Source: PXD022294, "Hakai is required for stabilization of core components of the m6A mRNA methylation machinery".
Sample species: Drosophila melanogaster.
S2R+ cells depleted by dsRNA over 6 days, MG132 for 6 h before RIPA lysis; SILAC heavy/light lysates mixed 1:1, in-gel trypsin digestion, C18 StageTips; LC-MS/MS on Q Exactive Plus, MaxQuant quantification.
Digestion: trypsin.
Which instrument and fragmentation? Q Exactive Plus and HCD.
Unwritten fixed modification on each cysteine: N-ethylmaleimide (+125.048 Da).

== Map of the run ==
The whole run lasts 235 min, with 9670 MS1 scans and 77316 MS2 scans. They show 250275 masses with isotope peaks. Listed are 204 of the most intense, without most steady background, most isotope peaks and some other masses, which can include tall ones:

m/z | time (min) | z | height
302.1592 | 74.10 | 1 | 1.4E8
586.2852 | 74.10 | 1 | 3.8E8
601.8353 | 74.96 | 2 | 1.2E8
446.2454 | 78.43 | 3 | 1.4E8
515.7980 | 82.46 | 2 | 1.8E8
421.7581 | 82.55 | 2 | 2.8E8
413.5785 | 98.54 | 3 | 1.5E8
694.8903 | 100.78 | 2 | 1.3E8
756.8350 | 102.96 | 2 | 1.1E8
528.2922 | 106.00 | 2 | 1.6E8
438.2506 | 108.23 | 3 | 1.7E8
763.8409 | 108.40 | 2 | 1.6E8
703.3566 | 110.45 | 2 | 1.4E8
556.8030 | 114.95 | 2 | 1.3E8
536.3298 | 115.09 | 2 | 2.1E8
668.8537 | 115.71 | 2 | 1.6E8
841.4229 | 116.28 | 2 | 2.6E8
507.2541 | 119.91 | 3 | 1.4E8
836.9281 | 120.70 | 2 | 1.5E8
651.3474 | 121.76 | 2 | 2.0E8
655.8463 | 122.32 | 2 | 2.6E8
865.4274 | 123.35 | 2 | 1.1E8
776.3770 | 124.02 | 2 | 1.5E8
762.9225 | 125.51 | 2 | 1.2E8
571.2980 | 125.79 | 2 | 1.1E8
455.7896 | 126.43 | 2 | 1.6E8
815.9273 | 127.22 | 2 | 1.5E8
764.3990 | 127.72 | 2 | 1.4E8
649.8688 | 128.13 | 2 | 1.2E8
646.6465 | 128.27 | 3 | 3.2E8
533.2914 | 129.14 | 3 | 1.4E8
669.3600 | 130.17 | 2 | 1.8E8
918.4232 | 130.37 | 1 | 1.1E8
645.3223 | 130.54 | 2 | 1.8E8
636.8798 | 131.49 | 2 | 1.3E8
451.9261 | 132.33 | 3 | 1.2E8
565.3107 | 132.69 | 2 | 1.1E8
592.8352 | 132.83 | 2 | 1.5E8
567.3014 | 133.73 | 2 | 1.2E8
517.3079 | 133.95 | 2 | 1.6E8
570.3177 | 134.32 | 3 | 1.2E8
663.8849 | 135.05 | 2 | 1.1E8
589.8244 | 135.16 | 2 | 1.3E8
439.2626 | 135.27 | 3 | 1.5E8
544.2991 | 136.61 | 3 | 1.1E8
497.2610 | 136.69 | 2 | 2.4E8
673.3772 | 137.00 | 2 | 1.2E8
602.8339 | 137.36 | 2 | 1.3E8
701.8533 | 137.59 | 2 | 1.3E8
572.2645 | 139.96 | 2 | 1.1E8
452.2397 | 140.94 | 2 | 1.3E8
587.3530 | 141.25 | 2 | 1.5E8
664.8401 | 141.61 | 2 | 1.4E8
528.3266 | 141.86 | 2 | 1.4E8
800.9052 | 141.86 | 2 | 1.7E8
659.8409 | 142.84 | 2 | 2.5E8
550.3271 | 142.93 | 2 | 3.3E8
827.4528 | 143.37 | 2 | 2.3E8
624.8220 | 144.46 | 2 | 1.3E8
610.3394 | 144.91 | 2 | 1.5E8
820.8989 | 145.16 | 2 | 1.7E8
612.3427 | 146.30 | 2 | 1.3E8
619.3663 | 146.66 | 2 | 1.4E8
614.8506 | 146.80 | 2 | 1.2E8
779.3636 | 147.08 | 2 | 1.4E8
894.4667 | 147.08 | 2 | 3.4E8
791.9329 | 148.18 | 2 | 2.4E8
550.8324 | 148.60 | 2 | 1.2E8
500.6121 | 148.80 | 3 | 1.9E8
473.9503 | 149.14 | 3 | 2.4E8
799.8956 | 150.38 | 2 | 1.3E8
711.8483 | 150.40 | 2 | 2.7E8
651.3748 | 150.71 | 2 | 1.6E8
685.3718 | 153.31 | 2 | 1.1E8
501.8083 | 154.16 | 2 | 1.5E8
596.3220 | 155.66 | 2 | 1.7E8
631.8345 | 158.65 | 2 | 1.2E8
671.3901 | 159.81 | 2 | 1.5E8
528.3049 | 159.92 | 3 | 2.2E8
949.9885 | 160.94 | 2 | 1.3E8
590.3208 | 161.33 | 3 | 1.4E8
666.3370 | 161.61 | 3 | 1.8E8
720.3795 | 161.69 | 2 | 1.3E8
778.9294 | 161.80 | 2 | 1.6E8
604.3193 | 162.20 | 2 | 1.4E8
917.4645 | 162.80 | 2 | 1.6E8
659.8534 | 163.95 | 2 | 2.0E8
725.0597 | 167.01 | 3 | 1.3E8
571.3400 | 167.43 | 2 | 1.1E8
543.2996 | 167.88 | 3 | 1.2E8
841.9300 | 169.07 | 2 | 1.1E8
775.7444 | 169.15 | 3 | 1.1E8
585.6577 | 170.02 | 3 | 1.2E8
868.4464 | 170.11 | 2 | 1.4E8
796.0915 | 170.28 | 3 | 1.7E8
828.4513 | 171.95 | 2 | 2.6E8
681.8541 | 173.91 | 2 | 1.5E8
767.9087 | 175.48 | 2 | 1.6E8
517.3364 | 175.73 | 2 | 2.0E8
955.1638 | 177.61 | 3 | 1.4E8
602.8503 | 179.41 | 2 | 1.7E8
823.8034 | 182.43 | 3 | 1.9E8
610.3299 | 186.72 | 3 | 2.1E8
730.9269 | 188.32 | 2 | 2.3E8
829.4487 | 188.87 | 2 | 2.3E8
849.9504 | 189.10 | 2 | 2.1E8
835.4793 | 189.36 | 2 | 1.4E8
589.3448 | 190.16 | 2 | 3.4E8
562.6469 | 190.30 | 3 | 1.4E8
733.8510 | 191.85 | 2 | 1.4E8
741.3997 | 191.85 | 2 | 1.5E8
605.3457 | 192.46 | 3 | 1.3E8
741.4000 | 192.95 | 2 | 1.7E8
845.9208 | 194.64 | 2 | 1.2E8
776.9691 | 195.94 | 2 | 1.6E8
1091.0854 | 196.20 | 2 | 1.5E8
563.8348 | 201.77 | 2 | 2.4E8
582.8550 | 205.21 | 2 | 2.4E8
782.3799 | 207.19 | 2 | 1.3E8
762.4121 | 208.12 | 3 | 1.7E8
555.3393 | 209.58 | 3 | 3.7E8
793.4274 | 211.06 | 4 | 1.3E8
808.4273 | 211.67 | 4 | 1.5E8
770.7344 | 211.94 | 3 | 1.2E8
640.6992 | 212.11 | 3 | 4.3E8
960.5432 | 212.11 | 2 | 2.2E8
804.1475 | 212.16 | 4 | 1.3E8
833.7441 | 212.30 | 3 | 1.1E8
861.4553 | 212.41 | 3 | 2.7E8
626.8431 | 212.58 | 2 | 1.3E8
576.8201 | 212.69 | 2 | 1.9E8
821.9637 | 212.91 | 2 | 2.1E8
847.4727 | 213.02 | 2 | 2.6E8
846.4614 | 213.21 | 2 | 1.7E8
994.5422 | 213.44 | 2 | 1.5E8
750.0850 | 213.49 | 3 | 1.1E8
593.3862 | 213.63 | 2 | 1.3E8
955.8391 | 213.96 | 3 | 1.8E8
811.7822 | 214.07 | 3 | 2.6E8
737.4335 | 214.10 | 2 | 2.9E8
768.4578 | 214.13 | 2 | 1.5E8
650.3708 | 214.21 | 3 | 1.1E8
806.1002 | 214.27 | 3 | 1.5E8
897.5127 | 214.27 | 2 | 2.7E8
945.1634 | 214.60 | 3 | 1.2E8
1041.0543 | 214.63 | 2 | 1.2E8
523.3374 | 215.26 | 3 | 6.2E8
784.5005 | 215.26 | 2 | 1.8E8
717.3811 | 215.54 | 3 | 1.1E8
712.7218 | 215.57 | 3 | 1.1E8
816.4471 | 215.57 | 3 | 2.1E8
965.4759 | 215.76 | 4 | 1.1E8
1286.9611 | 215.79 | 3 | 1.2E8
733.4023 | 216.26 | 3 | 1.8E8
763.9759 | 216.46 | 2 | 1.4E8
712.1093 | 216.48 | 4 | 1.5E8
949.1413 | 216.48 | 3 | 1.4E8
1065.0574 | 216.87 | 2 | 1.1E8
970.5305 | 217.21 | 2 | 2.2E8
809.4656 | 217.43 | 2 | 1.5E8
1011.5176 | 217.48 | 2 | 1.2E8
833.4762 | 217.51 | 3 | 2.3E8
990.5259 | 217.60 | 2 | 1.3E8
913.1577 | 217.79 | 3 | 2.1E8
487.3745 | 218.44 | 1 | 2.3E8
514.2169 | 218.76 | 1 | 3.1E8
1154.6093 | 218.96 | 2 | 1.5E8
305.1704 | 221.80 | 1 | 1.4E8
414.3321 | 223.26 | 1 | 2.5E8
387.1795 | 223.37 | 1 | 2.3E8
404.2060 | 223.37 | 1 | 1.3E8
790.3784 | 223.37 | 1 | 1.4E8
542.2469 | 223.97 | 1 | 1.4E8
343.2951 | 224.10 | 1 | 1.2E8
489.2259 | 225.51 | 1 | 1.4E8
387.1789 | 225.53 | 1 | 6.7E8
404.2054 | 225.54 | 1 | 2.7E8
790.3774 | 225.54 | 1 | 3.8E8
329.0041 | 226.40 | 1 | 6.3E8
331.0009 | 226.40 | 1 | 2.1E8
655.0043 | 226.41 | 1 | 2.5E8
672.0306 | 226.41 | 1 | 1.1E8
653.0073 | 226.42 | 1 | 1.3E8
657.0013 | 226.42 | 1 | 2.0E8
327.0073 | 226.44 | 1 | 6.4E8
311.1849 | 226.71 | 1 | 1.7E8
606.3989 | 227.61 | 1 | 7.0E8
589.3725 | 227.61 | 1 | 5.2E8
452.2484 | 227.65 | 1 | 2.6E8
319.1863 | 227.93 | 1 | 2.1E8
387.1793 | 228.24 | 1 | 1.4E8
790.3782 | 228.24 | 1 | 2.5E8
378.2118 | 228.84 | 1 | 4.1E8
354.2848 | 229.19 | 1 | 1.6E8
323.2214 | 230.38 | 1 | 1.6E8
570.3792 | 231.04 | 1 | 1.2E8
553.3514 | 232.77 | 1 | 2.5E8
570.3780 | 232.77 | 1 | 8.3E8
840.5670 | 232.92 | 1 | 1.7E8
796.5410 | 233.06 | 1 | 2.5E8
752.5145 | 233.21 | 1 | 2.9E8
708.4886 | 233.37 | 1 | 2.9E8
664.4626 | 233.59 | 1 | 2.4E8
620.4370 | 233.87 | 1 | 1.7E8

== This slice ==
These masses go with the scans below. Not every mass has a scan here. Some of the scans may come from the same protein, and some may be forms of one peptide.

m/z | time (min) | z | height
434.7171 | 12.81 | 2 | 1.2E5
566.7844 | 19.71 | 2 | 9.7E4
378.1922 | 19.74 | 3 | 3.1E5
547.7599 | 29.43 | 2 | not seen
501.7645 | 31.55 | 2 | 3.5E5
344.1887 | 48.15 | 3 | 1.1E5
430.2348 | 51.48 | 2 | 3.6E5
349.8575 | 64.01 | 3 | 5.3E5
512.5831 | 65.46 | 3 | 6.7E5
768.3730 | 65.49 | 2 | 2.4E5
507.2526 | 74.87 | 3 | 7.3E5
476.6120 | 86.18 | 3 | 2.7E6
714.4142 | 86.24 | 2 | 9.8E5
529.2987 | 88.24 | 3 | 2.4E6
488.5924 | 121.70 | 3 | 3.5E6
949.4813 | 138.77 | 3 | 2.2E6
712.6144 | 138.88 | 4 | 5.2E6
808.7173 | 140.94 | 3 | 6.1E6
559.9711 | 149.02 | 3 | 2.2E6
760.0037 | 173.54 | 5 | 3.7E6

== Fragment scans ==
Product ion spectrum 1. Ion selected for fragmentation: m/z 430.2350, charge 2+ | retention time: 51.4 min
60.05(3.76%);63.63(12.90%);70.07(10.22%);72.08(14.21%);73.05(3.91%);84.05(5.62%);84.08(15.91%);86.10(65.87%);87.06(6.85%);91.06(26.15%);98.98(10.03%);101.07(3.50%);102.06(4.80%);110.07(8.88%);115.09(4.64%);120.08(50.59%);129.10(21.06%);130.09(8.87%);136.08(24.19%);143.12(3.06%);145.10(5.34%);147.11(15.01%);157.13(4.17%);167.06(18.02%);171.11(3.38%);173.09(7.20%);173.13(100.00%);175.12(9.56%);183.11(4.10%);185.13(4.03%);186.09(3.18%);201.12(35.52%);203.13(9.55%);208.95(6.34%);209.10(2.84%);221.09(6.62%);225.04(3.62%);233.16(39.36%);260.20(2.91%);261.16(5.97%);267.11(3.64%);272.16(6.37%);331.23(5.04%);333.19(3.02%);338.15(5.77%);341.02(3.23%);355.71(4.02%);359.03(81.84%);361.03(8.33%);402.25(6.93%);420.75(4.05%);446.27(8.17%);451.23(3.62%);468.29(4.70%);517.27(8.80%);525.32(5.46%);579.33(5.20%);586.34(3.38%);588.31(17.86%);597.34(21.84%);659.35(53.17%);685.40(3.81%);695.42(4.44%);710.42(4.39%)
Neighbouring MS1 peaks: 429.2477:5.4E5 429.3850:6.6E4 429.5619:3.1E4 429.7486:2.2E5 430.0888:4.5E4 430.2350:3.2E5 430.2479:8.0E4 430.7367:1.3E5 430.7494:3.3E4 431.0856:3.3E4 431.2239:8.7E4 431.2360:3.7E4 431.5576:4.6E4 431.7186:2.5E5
Interpretation: SLAADNIR
How sure: 98%
Peak labels:
m/z 173.13: a2
m/z 86.10: imm. L/I
m/z 659.35: y6
m/z 201.12: b2
m/z 588.31: y5
m/z 175.12: y1
m/z 517.27: y4
m/z 402.25: y3
m/z 87.06: imm. N
m/z 272.16: b3
m/z 183.11: b2-H2O
m/z 60.05: a1

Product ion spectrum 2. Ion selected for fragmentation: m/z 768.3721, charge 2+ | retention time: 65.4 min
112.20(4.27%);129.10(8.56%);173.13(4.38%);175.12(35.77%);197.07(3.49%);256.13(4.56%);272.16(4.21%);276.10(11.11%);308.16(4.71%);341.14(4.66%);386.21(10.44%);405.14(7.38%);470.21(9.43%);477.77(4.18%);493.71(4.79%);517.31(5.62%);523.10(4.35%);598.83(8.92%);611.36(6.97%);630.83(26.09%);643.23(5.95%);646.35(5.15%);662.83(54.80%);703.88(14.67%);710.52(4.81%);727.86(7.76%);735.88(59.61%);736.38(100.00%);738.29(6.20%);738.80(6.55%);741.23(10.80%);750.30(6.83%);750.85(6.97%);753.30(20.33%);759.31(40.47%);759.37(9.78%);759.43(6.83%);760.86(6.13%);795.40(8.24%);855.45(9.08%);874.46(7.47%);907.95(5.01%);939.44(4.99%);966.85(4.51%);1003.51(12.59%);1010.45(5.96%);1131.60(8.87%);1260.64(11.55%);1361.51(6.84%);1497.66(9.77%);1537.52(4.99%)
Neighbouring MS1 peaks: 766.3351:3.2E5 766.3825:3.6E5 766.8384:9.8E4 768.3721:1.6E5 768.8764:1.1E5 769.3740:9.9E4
Interpretation: M(+15.99)QEKEDLETGLAR
How sure: 99%
Peak labels:
m/z 736.38: prec-CH4SO++
m/z 759.31: b6-H2O
m/z 175.12: y1
m/z 630.83: y11++
m/z 1003.51: y9
m/z 1260.64: y11
m/z 276.10: b2
m/z 759.37: prec-H2O++
m/z 1131.60: y10
m/z 874.46: y8
m/z 405.14: b3
m/z 759.43: y7
m/z 517.31: y5
m/z 646.35: y6
m/z 341.14: b3-CH4SO
m/z 272.16: int(TGL)

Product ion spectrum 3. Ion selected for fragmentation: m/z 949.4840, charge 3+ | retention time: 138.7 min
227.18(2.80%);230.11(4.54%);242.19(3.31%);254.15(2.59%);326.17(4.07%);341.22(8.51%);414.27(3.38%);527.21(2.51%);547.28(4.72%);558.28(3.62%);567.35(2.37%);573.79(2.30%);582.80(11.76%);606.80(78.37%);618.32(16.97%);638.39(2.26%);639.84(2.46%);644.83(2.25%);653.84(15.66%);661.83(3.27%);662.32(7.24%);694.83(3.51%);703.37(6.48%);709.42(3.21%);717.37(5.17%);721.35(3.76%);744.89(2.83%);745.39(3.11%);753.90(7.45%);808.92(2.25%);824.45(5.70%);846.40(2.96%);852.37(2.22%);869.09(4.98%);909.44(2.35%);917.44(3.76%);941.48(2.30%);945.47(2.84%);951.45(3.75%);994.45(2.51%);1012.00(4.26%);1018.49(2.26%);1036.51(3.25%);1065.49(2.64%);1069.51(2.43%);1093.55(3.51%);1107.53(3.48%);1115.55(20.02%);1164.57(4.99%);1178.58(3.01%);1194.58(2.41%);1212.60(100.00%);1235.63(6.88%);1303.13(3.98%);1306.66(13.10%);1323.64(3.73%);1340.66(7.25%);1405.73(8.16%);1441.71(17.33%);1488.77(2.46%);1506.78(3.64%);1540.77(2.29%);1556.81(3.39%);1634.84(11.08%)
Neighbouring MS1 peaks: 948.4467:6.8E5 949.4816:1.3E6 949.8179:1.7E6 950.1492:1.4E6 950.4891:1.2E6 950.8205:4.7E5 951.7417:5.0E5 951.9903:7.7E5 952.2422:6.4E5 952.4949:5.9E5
Interpretation: KLPLDAADGPDAAAVTQPPTAEHYIER
How sure: 99%
Peak labels:
m/z 1212.60: y10
m/z 606.80: y10++
m/z 1115.55: y9
m/z 1441.71: y12
m/z 618.32: b13++
m/z 653.84: b14++
m/z 1306.66: b14
m/z 582.80: b12++
m/z 1634.84: b17
m/z 1405.73: b15
m/z 753.90: b16++
m/z 1340.66: y11
m/z 662.32: y11-NH3++
m/z 1235.63: b13
m/z 703.37: b15++
m/z 824.45: b8
m/z 717.37: y5
m/z 869.09: y25+++
m/z 547.28: b11++
m/z 230.11: int(TQ)
m/z 1012.00: y19++
m/z 326.17: int(PLD)
m/z 1303.13: y25++
m/z 721.35: y12++
m/z 1323.64: y11-NH3
m/z 1506.78: b16
m/z 558.28: y9++
m/z 1093.55: b11
m/z 242.19: b2
m/z 661.83: y11-H2O++
m/z 709.42: b7
m/z 745.39: b16-H2O++ isotope
m/z 846.40: y6
m/z 744.89: b16-H2O++
m/z 1488.77: b16-H2O
m/z 1069.51: y20++
m/z 1194.58: y10-H2O
m/z 567.35: b5
m/z 573.79: b12-H2O++
m/z 1540.77: y13
m/z 638.39: b6
m/z 1018.49: y8
m/z 808.92: b17-H2O++
m/z 644.83: b14-H2O++

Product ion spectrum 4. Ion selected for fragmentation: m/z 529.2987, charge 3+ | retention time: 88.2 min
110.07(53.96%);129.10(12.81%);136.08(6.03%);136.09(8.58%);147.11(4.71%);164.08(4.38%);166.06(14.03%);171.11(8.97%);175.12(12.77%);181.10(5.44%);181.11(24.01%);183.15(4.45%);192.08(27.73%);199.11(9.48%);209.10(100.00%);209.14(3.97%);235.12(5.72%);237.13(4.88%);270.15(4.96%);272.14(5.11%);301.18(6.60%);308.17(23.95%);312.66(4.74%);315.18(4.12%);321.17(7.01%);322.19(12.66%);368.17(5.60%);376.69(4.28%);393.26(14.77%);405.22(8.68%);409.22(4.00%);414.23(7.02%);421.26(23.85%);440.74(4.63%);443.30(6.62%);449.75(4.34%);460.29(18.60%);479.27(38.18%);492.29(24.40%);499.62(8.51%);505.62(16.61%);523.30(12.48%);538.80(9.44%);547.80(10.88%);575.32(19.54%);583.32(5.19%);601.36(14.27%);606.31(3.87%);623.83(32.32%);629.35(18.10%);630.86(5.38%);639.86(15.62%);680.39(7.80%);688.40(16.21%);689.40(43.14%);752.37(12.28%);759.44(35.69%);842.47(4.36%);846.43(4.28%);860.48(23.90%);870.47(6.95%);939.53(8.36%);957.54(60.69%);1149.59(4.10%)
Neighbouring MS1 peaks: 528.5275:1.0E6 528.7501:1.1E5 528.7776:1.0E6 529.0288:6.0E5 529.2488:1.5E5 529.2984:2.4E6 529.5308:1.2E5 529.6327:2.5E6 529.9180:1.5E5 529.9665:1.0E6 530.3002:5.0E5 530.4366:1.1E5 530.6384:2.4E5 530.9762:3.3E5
Interpretation: AHVLAHPTAIDTIAR
How sure: 99%
Peak labels:
m/z 209.10: b2
m/z 957.54: y9
m/z 110.07: imm. H
m/z 689.40: y13++
m/z 479.27: y9++
m/z 759.44: y7
m/z 492.29: b5
m/z 181.11: a2
m/z 308.17: b3
m/z 860.48: y8
m/z 421.26: b4
m/z 575.32: y5
m/z 460.29: y4
m/z 629.35: b6
m/z 505.62: y14+++
m/z 688.40: y6
m/z 639.86: y12++
m/z 393.26: a4
m/z 601.36: a6
m/z 175.12: y1
m/z 322.19: int(LAH)
m/z 523.30: prec-H2O+++
m/z 547.80: y10++
m/z 199.11: int(PT)
m/z 538.80: y10-H2O++
m/z 171.11: int(PT-CO)
m/z 405.22: b8-H2O++
m/z 939.53: y9-H2O
m/z 680.39: y13-H2O++
m/z 414.23: b8++
m/z 235.12: int(HP)
m/z 181.10: int(PT-H2O)
m/z 630.86: y12-H2O++
m/z 583.32: y11++
m/z 270.15: int(PTA)
m/z 237.13: int(HV)
m/z 440.74: b9-H2O++
m/z 842.47: y8-H2O
m/z 449.75: b9++
m/z 315.18: b6++
m/z 209.14: int(HV-CO)

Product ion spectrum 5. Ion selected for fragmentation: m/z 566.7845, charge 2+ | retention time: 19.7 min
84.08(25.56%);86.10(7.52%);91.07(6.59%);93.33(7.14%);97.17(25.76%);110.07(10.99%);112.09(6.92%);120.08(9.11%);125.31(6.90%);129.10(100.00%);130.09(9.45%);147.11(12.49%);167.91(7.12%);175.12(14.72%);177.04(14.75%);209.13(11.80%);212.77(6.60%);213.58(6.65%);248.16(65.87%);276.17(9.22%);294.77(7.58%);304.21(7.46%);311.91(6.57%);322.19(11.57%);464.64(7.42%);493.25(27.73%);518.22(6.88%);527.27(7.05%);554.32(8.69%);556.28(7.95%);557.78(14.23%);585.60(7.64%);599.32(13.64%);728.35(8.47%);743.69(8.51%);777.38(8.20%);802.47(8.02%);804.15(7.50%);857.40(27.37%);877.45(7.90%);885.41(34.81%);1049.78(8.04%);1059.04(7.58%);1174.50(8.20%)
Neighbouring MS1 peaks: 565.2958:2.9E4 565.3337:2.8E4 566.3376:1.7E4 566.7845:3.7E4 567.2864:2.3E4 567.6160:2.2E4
Interpretation: FKEEHVDTK
How sure: 99%
Peak labels:
m/z 129.10: y1-H2O
m/z 248.16: y2
m/z 885.41: b7
m/z 493.25: y8++
m/z 857.40: y7
m/z 84.08: imm. K-NH3
m/z 557.78: prec-H2O++
m/z 599.32: y5
m/z 147.11: y1
m/z 110.07: imm. H
m/z 130.09: y1-NH3
m/z 276.17: b2
m/z 120.08: imm. F
m/z 728.35: y6

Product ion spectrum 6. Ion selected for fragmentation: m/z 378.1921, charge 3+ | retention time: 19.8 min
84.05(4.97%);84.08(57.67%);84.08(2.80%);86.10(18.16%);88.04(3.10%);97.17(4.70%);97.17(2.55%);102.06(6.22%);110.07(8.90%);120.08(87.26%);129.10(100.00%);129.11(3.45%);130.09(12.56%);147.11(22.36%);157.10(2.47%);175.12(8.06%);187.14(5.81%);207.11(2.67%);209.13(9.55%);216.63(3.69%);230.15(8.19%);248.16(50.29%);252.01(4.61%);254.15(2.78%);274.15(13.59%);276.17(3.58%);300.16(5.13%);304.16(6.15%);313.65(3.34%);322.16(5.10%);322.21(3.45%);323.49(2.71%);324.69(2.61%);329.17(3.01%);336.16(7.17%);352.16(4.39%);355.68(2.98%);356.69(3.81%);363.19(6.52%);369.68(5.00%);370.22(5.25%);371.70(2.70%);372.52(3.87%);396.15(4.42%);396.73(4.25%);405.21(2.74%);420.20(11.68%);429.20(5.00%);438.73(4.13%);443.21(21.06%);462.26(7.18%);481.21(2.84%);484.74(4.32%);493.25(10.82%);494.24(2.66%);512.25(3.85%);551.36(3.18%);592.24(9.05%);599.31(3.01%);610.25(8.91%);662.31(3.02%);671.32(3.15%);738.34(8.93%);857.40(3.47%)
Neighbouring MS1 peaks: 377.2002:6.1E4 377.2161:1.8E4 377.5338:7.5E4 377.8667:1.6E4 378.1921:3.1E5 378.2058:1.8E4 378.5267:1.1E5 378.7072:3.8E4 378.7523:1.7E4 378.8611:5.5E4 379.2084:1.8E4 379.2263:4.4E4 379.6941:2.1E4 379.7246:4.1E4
Same neutral mass as scan 5, in a different charge state and at about the same time. The peaks in common include that scan's b2, y1, y2, y5, y7 and y8++.
Interpretation: FKEEHVDTK
How sure: 99%
Peak labels:
m/z 129.10: y1-H2O
m/z 120.08: imm. F
m/z 84.08: imm. K-NH3
m/z 248.16: y2
m/z 147.11: y1
m/z 443.21: b7++
m/z 130.09: y1-NH3
m/z 420.20: y7-H2O++
m/z 493.25: y8++
m/z 110.07: imm. H
m/z 230.15: y2-H2O
m/z 462.26: y4
m/z 336.16: b5++
m/z 363.19: y3
m/z 102.06: imm. E
m/z 300.16: y5++
m/z 429.20: y7++
m/z 84.05: imm. E-H2O
m/z 396.15: int(EEH)
m/z 352.16: int(HVD)
m/z 372.52: prec-NH3+++
m/z 276.17: b2
m/z 857.40: y7
m/z 671.32: b5
m/z 88.04: imm. D
m/z 599.31: y5
m/z 329.17: y8+++
m/z 355.68: y6-H2O++
m/z 481.21: int(EHVD)
m/z 405.21: b3

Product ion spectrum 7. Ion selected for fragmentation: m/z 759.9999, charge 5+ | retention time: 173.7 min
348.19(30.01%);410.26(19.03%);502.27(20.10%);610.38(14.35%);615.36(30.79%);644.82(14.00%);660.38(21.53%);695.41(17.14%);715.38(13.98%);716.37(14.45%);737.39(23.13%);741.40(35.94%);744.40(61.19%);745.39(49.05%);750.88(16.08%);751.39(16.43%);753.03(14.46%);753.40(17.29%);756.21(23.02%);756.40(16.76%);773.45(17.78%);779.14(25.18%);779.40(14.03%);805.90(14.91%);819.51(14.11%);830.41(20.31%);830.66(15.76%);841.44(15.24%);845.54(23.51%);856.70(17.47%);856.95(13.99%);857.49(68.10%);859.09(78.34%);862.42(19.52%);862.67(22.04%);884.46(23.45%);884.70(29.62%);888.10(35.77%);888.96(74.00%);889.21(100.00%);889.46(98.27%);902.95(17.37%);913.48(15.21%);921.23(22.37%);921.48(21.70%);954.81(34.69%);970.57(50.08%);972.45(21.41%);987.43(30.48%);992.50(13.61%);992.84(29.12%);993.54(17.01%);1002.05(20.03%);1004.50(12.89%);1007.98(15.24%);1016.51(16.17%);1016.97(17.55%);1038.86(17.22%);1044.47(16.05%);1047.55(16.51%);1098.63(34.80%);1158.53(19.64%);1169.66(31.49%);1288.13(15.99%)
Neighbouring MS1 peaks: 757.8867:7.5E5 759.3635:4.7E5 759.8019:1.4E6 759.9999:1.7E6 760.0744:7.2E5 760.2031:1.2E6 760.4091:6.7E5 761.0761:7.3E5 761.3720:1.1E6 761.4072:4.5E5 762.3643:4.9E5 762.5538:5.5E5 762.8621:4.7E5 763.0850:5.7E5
Interpretation: no confident match

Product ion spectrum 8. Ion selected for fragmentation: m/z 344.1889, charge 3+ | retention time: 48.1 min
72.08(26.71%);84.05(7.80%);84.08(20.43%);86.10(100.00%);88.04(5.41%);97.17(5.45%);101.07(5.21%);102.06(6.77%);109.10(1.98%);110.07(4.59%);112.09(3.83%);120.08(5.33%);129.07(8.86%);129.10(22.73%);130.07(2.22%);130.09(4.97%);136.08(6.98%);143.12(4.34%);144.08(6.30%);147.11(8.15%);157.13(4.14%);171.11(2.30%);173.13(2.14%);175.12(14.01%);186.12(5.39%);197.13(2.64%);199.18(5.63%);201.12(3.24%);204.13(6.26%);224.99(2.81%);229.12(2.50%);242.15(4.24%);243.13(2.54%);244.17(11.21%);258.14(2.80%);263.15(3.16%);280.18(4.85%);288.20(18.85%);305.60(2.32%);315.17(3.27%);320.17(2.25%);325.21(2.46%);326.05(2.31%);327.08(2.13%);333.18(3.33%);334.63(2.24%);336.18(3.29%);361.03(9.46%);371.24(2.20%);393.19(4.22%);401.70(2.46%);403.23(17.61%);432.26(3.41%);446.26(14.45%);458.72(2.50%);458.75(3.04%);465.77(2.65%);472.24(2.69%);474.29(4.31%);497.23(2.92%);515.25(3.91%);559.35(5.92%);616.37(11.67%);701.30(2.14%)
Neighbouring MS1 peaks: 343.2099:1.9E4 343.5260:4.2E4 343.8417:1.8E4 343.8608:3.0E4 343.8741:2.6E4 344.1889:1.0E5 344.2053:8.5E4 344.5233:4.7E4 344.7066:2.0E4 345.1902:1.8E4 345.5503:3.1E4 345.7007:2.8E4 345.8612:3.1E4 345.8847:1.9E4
Interpretation: KEQELDLR
How sure: 80%
Peak labels:
m/z 86.10: imm. L/I
m/z 84.08: imm. K-NH3
m/z 288.20: y2
m/z 403.23: y3
m/z 175.12: y1
m/z 84.05: imm. E-H2O
m/z 102.06: imm. E
m/z 88.04: imm. D
m/z 101.07: imm. Q
m/z 515.25: b4
m/z 112.09: imm. R-NH3
m/z 497.23: b4-H2O
m/z 258.14: b2
Likely also present: AGLLEGK (2+), giving b2 129.07, y1 147.11, y2 204.13, b3 242.15, y3 333.18, y4 446.26, y5 559.35, y6 616.37

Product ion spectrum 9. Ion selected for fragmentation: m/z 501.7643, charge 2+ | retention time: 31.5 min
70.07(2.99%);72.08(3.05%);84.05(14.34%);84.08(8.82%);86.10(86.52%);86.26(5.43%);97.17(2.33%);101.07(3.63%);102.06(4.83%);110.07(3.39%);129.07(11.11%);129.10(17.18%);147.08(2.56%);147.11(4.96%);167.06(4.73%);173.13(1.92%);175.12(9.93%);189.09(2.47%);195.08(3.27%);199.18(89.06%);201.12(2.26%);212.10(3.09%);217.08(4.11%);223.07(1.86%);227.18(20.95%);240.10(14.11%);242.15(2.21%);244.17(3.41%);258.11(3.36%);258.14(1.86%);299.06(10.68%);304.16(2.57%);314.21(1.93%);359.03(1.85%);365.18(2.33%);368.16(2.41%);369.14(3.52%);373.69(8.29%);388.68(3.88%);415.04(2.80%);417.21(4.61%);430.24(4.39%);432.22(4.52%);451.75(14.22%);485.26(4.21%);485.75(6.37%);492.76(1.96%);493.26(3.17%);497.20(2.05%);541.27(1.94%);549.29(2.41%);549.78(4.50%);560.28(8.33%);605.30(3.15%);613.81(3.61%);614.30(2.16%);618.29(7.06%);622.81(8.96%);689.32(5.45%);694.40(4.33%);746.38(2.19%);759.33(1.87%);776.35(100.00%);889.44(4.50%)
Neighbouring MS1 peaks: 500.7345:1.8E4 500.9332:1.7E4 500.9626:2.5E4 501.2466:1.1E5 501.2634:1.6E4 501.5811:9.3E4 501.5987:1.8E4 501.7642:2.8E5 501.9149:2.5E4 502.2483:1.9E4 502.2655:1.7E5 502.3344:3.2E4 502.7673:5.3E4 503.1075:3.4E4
Interpretation: LISEQQER
How sure: 99%
Peak labels:
m/z 776.35: y6
m/z 199.18: a2
m/z 86.10: imm. L/I
m/z 227.18: b2
m/z 84.05: imm. E-H2O
m/z 240.10: int(EQ-H2O)
m/z 175.12: y1
m/z 560.28: y4
m/z 689.32: y5
m/z 102.06: imm. E
m/z 432.22: y3
m/z 889.44: y7
m/z 217.08: int(SE)
m/z 388.68: y6++
m/z 101.07: imm. Q
m/z 258.11: int(EQ)
m/z 304.16: y2
m/z 189.09: int(SE-CO)
m/z 201.12: int(IS)
m/z 492.76: prec-H2O++
m/z 314.21: b3
m/z 173.13: int(IS-CO)
m/z 759.33: y6-NH3

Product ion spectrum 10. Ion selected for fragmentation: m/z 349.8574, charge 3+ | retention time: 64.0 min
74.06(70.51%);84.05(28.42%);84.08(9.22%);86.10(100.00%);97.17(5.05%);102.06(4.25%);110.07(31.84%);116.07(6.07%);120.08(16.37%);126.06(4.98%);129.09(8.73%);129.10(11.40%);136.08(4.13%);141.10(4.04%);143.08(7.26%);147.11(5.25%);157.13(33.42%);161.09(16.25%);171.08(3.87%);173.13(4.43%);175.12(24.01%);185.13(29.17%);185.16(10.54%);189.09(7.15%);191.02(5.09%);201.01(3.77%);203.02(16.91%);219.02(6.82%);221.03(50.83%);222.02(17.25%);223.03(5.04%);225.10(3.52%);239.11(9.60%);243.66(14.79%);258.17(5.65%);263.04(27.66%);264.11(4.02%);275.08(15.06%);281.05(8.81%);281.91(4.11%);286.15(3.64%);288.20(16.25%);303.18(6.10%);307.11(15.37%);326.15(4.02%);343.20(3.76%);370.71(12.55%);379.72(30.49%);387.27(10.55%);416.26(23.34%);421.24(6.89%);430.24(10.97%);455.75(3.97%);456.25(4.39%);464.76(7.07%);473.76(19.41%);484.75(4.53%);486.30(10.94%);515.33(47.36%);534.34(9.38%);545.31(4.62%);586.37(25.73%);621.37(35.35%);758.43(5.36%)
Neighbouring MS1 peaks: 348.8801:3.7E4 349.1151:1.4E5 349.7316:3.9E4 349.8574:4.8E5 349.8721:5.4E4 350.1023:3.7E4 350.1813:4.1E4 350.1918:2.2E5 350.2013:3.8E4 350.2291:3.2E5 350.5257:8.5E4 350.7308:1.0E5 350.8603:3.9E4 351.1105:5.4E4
Interpretation: TSTHSFVLR
How sure: 99%
Peak labels:
m/z 86.10: imm. L/I
m/z 74.06: a1
m/z 621.37: y5
m/z 110.07: imm. H
m/z 379.72: y6++
m/z 175.12: y1
m/z 473.76: y8++
m/z 120.08: imm. F
m/z 161.09: a2
m/z 288.20: y2
m/z 370.71: y6-H2O++
m/z 430.24: y7++
m/z 387.27: y3
m/z 239.11: int(TH)
m/z 534.34: y4
m/z 189.09: b2
m/z 464.76: y8-H2O++
m/z 421.24: y7-H2O++
m/z 758.43: y6
m/z 326.15: int(STH)
m/z 171.08: b2-H2O
m/z 225.10: int(HS)

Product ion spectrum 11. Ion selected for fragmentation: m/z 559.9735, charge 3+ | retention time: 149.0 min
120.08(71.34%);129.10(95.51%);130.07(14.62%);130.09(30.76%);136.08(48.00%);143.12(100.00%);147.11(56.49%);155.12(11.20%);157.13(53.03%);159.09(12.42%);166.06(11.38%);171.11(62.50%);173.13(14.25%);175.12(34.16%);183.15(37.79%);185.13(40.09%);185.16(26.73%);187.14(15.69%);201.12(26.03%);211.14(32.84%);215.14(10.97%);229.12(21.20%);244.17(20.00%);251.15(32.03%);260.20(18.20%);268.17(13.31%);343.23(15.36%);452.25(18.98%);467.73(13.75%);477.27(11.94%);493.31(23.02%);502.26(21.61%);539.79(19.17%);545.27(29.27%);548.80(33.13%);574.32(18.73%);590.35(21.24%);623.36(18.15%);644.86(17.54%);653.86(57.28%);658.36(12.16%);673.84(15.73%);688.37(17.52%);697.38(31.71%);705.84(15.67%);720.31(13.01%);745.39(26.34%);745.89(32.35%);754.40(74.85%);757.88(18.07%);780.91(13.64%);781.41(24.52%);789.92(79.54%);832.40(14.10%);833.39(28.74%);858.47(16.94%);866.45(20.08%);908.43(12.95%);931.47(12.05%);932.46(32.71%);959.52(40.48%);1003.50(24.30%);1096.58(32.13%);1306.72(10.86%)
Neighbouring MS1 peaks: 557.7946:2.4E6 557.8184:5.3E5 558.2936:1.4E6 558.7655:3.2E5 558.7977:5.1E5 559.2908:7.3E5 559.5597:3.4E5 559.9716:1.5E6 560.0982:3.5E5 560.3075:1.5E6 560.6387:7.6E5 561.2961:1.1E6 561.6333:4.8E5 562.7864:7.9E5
Interpretation: VANSPLHTSLIGCIK
How sure: 99%
Peak labels:
m/z 143.12: a2
m/z 129.10: y1-H2O
m/z 789.92: y14++
m/z 754.40: y13++
m/z 171.11: b2
m/z 653.86: y11++
m/z 147.11: y1
m/z 959.52: y8
m/z 183.15: int(PL-CO)
m/z 548.80: y9++
m/z 211.14: int(PL)
m/z 745.89: y13-NH3++
m/z 1096.58: y9
m/z 251.15: int(LH)
m/z 697.38: y12++
m/z 130.09: y1-NH3
m/z 545.27: y4
m/z 745.39: y13-H2O++
m/z 201.12: int(SL)
m/z 781.41: y14-NH3++
m/z 539.79: y9-H2O++
m/z 260.20: y2
m/z 644.86: y11-H2O++
m/z 688.37: y12-H2O++
m/z 858.47: y7
m/z 173.13: int(SL-CO)
m/z 780.91: y14-H2O++
m/z 658.36: y5
m/z 1306.72: y11

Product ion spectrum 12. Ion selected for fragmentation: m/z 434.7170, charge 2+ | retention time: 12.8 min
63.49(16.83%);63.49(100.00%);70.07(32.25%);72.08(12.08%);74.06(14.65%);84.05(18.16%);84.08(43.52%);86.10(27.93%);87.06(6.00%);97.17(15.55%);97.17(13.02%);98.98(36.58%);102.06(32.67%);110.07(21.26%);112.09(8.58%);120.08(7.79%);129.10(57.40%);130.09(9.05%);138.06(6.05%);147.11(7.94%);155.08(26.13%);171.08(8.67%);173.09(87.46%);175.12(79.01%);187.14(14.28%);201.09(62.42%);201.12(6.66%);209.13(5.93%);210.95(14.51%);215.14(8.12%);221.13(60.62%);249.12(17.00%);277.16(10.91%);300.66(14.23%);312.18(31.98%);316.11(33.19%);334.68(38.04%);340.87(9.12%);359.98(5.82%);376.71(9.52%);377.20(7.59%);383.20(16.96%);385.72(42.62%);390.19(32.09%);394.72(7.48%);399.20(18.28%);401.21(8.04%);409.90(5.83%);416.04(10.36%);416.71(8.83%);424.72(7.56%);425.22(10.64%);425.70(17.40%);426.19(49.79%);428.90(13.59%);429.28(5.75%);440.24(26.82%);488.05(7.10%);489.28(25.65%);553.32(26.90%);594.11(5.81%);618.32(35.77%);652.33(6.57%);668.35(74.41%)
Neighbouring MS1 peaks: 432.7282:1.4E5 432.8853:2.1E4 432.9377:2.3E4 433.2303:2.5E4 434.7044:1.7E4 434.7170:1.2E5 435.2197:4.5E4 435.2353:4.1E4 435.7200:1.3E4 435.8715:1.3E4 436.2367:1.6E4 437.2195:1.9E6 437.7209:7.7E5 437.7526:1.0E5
Interpretation: AEDLQHR
How sure: 99%
Peak labels:
m/z 173.09: a2
m/z 175.12: y1
m/z 668.35: y5
m/z 201.09: b2
m/z 334.68: y5++
m/z 316.11: b3
m/z 102.06: imm. E
m/z 390.19: y6-H2O++
m/z 312.18: y2
m/z 86.10: imm. L/I
m/z 553.32: y4
m/z 440.24: y3
m/z 110.07: imm. H
m/z 399.20: y6++
m/z 84.05: imm. E-H2O
m/z 277.16: y4++
m/z 112.09: imm. R-NH3

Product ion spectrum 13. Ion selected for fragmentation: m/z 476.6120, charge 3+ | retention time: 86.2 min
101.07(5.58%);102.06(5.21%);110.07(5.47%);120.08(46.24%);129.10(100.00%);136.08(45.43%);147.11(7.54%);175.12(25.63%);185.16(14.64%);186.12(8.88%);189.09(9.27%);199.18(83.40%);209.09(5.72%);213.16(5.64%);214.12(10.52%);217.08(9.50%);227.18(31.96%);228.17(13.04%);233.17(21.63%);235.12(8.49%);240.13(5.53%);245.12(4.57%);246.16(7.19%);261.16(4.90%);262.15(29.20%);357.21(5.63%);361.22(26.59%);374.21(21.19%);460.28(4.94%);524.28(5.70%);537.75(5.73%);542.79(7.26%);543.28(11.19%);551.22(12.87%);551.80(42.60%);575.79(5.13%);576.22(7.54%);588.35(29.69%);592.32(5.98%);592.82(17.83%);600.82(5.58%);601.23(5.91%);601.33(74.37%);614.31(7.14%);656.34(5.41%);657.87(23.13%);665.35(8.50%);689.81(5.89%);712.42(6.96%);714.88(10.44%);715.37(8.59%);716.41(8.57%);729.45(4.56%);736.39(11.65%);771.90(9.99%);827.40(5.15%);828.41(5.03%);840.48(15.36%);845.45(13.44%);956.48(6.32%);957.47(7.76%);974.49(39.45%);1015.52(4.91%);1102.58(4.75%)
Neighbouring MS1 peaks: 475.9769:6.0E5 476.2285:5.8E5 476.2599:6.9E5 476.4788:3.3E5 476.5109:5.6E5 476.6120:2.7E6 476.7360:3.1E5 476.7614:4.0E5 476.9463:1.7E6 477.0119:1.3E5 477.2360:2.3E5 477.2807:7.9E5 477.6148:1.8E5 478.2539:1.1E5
Interpretation: LLVKEEQLTQAR
How sure: 99%
Peak labels:
m/z 199.18: a2
m/z 601.33: y10++
m/z 551.80: y9++
m/z 974.49: y8
m/z 227.18: b2
m/z 588.35: y5
m/z 175.12: y1
m/z 657.87: y11++
m/z 374.21: y3
m/z 592.82: y10-NH3++
m/z 840.48: b7
m/z 185.16: int(LV-CO)
m/z 845.45: y7
m/z 228.17: int(VK)
m/z 543.28: y9-NH3++
m/z 716.41: y6
m/z 957.47: y8-NH3
m/z 542.79: y9-H2O++
m/z 246.16: y2
m/z 712.42: b6
m/z 956.48: y8-H2O
m/z 592.32: y10-H2O++
m/z 213.16: int(LV)
m/z 357.21: int(VKE)
m/z 101.07: imm. Q
m/z 102.06: imm. E
m/z 828.41: y7-NH3
m/z 1102.58: y9

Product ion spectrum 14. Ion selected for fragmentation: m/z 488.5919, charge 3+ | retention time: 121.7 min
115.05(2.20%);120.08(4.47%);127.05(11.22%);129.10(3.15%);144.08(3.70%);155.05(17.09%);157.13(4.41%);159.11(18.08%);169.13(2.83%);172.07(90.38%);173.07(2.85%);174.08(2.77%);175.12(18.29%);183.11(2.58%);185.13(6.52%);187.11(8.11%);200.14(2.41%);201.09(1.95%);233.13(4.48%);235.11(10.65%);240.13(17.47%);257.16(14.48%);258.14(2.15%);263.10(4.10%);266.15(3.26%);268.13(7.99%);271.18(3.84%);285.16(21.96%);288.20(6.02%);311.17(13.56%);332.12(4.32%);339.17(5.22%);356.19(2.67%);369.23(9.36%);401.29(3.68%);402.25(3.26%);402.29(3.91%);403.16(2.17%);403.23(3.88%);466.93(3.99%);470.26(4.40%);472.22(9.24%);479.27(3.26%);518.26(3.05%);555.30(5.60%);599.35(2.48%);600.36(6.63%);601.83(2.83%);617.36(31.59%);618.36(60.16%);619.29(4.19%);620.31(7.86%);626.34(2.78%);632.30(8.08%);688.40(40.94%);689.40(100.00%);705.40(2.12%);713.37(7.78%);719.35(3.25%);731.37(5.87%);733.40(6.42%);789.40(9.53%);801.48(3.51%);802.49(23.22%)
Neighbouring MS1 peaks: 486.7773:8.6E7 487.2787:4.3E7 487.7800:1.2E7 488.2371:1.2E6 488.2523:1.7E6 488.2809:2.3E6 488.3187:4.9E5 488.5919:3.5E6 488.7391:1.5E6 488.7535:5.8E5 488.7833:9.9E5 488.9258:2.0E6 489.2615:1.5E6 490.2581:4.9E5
Interpretation: TRFQSIVNDLDR
How sure: 90%
Peak labels:
m/z 175.12: y1
m/z 632.30: y5
m/z 620.31: b5
m/z 733.40: b6
m/z 731.37: y6
m/z 120.08: imm. F
m/z 403.23: y3
m/z 518.26: y4
m/z 705.40: a6

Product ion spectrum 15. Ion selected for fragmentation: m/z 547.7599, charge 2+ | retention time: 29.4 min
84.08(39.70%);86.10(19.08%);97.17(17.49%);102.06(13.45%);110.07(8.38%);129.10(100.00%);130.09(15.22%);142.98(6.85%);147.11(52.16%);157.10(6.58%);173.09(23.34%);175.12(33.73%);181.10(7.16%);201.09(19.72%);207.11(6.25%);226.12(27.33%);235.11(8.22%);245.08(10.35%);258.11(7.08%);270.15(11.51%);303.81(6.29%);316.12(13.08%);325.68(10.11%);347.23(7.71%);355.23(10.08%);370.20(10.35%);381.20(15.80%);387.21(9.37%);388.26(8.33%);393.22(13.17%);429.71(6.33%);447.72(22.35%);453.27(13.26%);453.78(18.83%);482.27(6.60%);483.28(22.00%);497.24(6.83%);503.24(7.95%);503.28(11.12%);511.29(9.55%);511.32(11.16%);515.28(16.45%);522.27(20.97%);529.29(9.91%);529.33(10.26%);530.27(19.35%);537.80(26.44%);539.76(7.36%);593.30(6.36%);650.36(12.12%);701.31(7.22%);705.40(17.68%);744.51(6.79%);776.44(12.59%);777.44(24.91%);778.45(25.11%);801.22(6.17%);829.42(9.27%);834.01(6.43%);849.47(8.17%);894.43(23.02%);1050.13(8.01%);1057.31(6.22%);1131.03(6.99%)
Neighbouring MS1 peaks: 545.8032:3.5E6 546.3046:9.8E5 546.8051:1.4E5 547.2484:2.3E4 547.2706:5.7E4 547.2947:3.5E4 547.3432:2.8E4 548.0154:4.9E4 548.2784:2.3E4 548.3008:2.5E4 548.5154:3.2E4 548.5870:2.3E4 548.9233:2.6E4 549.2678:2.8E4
Interpretation: AEDEKEFAR
How sure: 99%
Peak labels:
m/z 84.08: imm. K-NH3
m/z 175.12: y1
m/z 173.09: a2
m/z 894.43: y7
m/z 447.72: y7++
m/z 522.27: y4
m/z 201.09: b2
m/z 381.20: y6-H2O++
m/z 102.06: imm. E
m/z 393.22: y3
m/z 316.12: b3
m/z 650.36: y5
m/z 325.68: y5++
m/z 503.24: y8-H2O++

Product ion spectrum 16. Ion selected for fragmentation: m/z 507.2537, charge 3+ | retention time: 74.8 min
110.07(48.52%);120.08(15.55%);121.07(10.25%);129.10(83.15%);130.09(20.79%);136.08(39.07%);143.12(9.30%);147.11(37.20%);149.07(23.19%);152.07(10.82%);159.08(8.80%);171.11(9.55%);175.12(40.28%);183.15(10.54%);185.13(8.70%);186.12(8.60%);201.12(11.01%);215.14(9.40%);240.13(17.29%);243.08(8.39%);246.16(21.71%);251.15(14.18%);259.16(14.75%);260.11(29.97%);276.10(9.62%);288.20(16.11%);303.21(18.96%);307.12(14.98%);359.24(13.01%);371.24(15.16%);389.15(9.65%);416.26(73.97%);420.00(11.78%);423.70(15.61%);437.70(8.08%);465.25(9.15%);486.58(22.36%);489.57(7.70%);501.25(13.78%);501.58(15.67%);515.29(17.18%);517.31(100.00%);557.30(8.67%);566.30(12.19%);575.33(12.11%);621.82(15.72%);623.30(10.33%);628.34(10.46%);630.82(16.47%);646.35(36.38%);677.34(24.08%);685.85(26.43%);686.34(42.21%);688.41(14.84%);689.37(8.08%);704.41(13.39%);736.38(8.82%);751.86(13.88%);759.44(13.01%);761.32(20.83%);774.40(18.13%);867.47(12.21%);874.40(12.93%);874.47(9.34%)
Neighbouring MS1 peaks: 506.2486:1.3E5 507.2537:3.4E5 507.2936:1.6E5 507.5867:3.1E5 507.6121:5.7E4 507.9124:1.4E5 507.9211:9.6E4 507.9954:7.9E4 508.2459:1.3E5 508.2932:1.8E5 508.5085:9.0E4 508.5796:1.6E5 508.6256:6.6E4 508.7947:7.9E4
Compared with scan 2, the neutral mass is about 15.99 Da lighter. Shared peaks include scan 2's y1, y5, y6, y7, y8 and y11++. Shifted by that mass: that scan's b2 to 260.11, b3 to 389.15.
Interpretation: MQEKEDLETGLAR
How sure: 99%
Peak labels:
m/z 517.31: y5
m/z 416.26: y4
m/z 686.34: y12-NH3++
m/z 175.12: y1
m/z 646.35: y6
m/z 260.11: b2
m/z 685.85: y12-H2O++
m/z 246.16: y2
m/z 761.32: b6
m/z 630.82: y11++
m/z 621.82: y11-H2O++
m/z 501.58: prec-NH3+++
m/z 259.16: y5++
m/z 501.25: prec-H2O+++
m/z 359.24: y3
m/z 759.44: y7
m/z 874.40: b7
m/z 566.30: y10++
m/z 628.34: y6-H2O
m/z 389.15: b3
m/z 171.11: int(GL)
m/z 874.47: y8
m/z 143.12: int(GL-CO)
m/z 159.08: int(TG)
m/z 185.13: int(LA)
m/z 557.30: y10-H2O++
m/z 243.08: b2-NH3
m/z 437.70: b7++

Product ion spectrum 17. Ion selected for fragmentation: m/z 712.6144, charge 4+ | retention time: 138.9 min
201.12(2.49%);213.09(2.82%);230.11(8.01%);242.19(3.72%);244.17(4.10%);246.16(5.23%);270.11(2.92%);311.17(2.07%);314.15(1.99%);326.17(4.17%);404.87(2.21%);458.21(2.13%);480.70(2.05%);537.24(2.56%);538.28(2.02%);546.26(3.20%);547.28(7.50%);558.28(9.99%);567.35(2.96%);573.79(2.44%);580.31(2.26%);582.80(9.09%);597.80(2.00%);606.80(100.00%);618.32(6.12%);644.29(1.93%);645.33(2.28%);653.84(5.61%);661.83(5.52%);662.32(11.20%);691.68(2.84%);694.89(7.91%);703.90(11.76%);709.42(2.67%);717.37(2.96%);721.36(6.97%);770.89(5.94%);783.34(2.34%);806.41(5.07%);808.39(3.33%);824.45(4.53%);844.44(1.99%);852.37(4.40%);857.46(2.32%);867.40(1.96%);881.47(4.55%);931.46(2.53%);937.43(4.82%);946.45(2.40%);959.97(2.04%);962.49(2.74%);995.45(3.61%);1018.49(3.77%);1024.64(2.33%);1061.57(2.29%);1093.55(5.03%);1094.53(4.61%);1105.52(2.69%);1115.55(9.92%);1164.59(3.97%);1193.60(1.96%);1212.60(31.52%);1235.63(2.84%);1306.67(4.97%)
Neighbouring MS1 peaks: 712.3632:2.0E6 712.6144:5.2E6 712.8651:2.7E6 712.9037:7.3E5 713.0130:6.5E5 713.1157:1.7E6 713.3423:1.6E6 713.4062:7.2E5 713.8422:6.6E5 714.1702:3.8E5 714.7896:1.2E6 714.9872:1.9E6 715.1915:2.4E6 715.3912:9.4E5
Interpretation: KLPLDAADGPDAAAVTQPPTAEHYIER selected as M+1
How sure: 99%
Peak labels:
m/z 606.80: y10++
m/z 1212.60: y10
m/z 662.32: y11-NH3++
m/z 558.28: y9++
m/z 1115.55: y9
m/z 582.80: b12++
m/z 230.11: int(TQ)
m/z 547.28: b11++
m/z 721.36: y12++
m/z 618.32: b13++
m/z 770.89: y13++
m/z 653.84: b14++
m/z 661.83: y11-H2O++
m/z 806.41: y14++
m/z 1093.55: b11
m/z 1306.67: b14
m/z 881.47: b9
m/z 824.45: b8
m/z 326.17: int(PLD)
m/z 1164.59: b12
m/z 1018.49: y8
m/z 242.19: b2
m/z 567.35: b5
m/z 717.37: y5
m/z 270.11: int(DGP)
m/z 1235.63: b13
m/z 213.09: int(PD)
m/z 709.42: b7
m/z 201.12: int(VT)
m/z 573.79: b12-H2O++
m/z 645.33: b14-NH3++
m/z 580.31: y4
m/z 404.87: y10+++
m/z 538.28: b11-H2O++
m/z 597.80: y10-H2O++

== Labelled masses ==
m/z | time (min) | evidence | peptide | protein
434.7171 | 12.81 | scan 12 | AEDLQHR | DAAM
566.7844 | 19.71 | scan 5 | FKEEHVDTK | DAAM
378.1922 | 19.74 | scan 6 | FKEEHVDTK | DAAM
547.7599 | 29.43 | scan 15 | AEDEKEFAR | DAAM
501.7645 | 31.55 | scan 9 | LISEQQER | DAAM
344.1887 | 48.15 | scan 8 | KEQELDLR (uncertain) | DAAM, if the peptide is right
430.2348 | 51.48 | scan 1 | SLAADNIR | DAAM
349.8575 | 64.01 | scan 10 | TSTHSFVLR | DAAM
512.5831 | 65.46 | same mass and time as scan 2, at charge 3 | M(+15.99)QEKEDLETGLAR | DAAM
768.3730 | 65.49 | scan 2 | M(+15.99)QEKEDLETGLAR | DAAM
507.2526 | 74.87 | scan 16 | MQEKEDLETGLAR | DAAM
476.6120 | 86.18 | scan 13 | LLVKEEQLTQAR | DAAM
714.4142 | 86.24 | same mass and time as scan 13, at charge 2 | LLVKEEQLTQAR | DAAM
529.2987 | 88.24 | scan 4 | AHVLAHPTAIDTIAR | DAAM
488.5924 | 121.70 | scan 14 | TRFQSIVNDLDR | DAAM
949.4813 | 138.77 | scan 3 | KLPLDAADGPDAAAVTQPPTAEHYIER | DAAM
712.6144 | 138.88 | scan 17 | KLPLDAADGPDAAAVTQPPTAEHYIER selected as M+1 | DAAM
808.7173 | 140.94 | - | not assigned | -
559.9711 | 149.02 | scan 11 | VANSPLHTSLIGCIK | DAAM
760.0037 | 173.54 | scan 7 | not assigned | -

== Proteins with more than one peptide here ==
- Scans 1, 2, 3, 4, 5, 6, 9, 10, 11, 12, 13, 14, 15, 16 and 17: 12 peptides of Dishevelled associated activator of morphogenesis, isoform D (DAAM, M9MSM5). These scans cover residues 393-419, 459-467, 488-502, 512-534, 571-582, 656-664, 666-674, 775-786, 814-826 and 852-866 of its 1463 residues. Scan 8 may belong here too.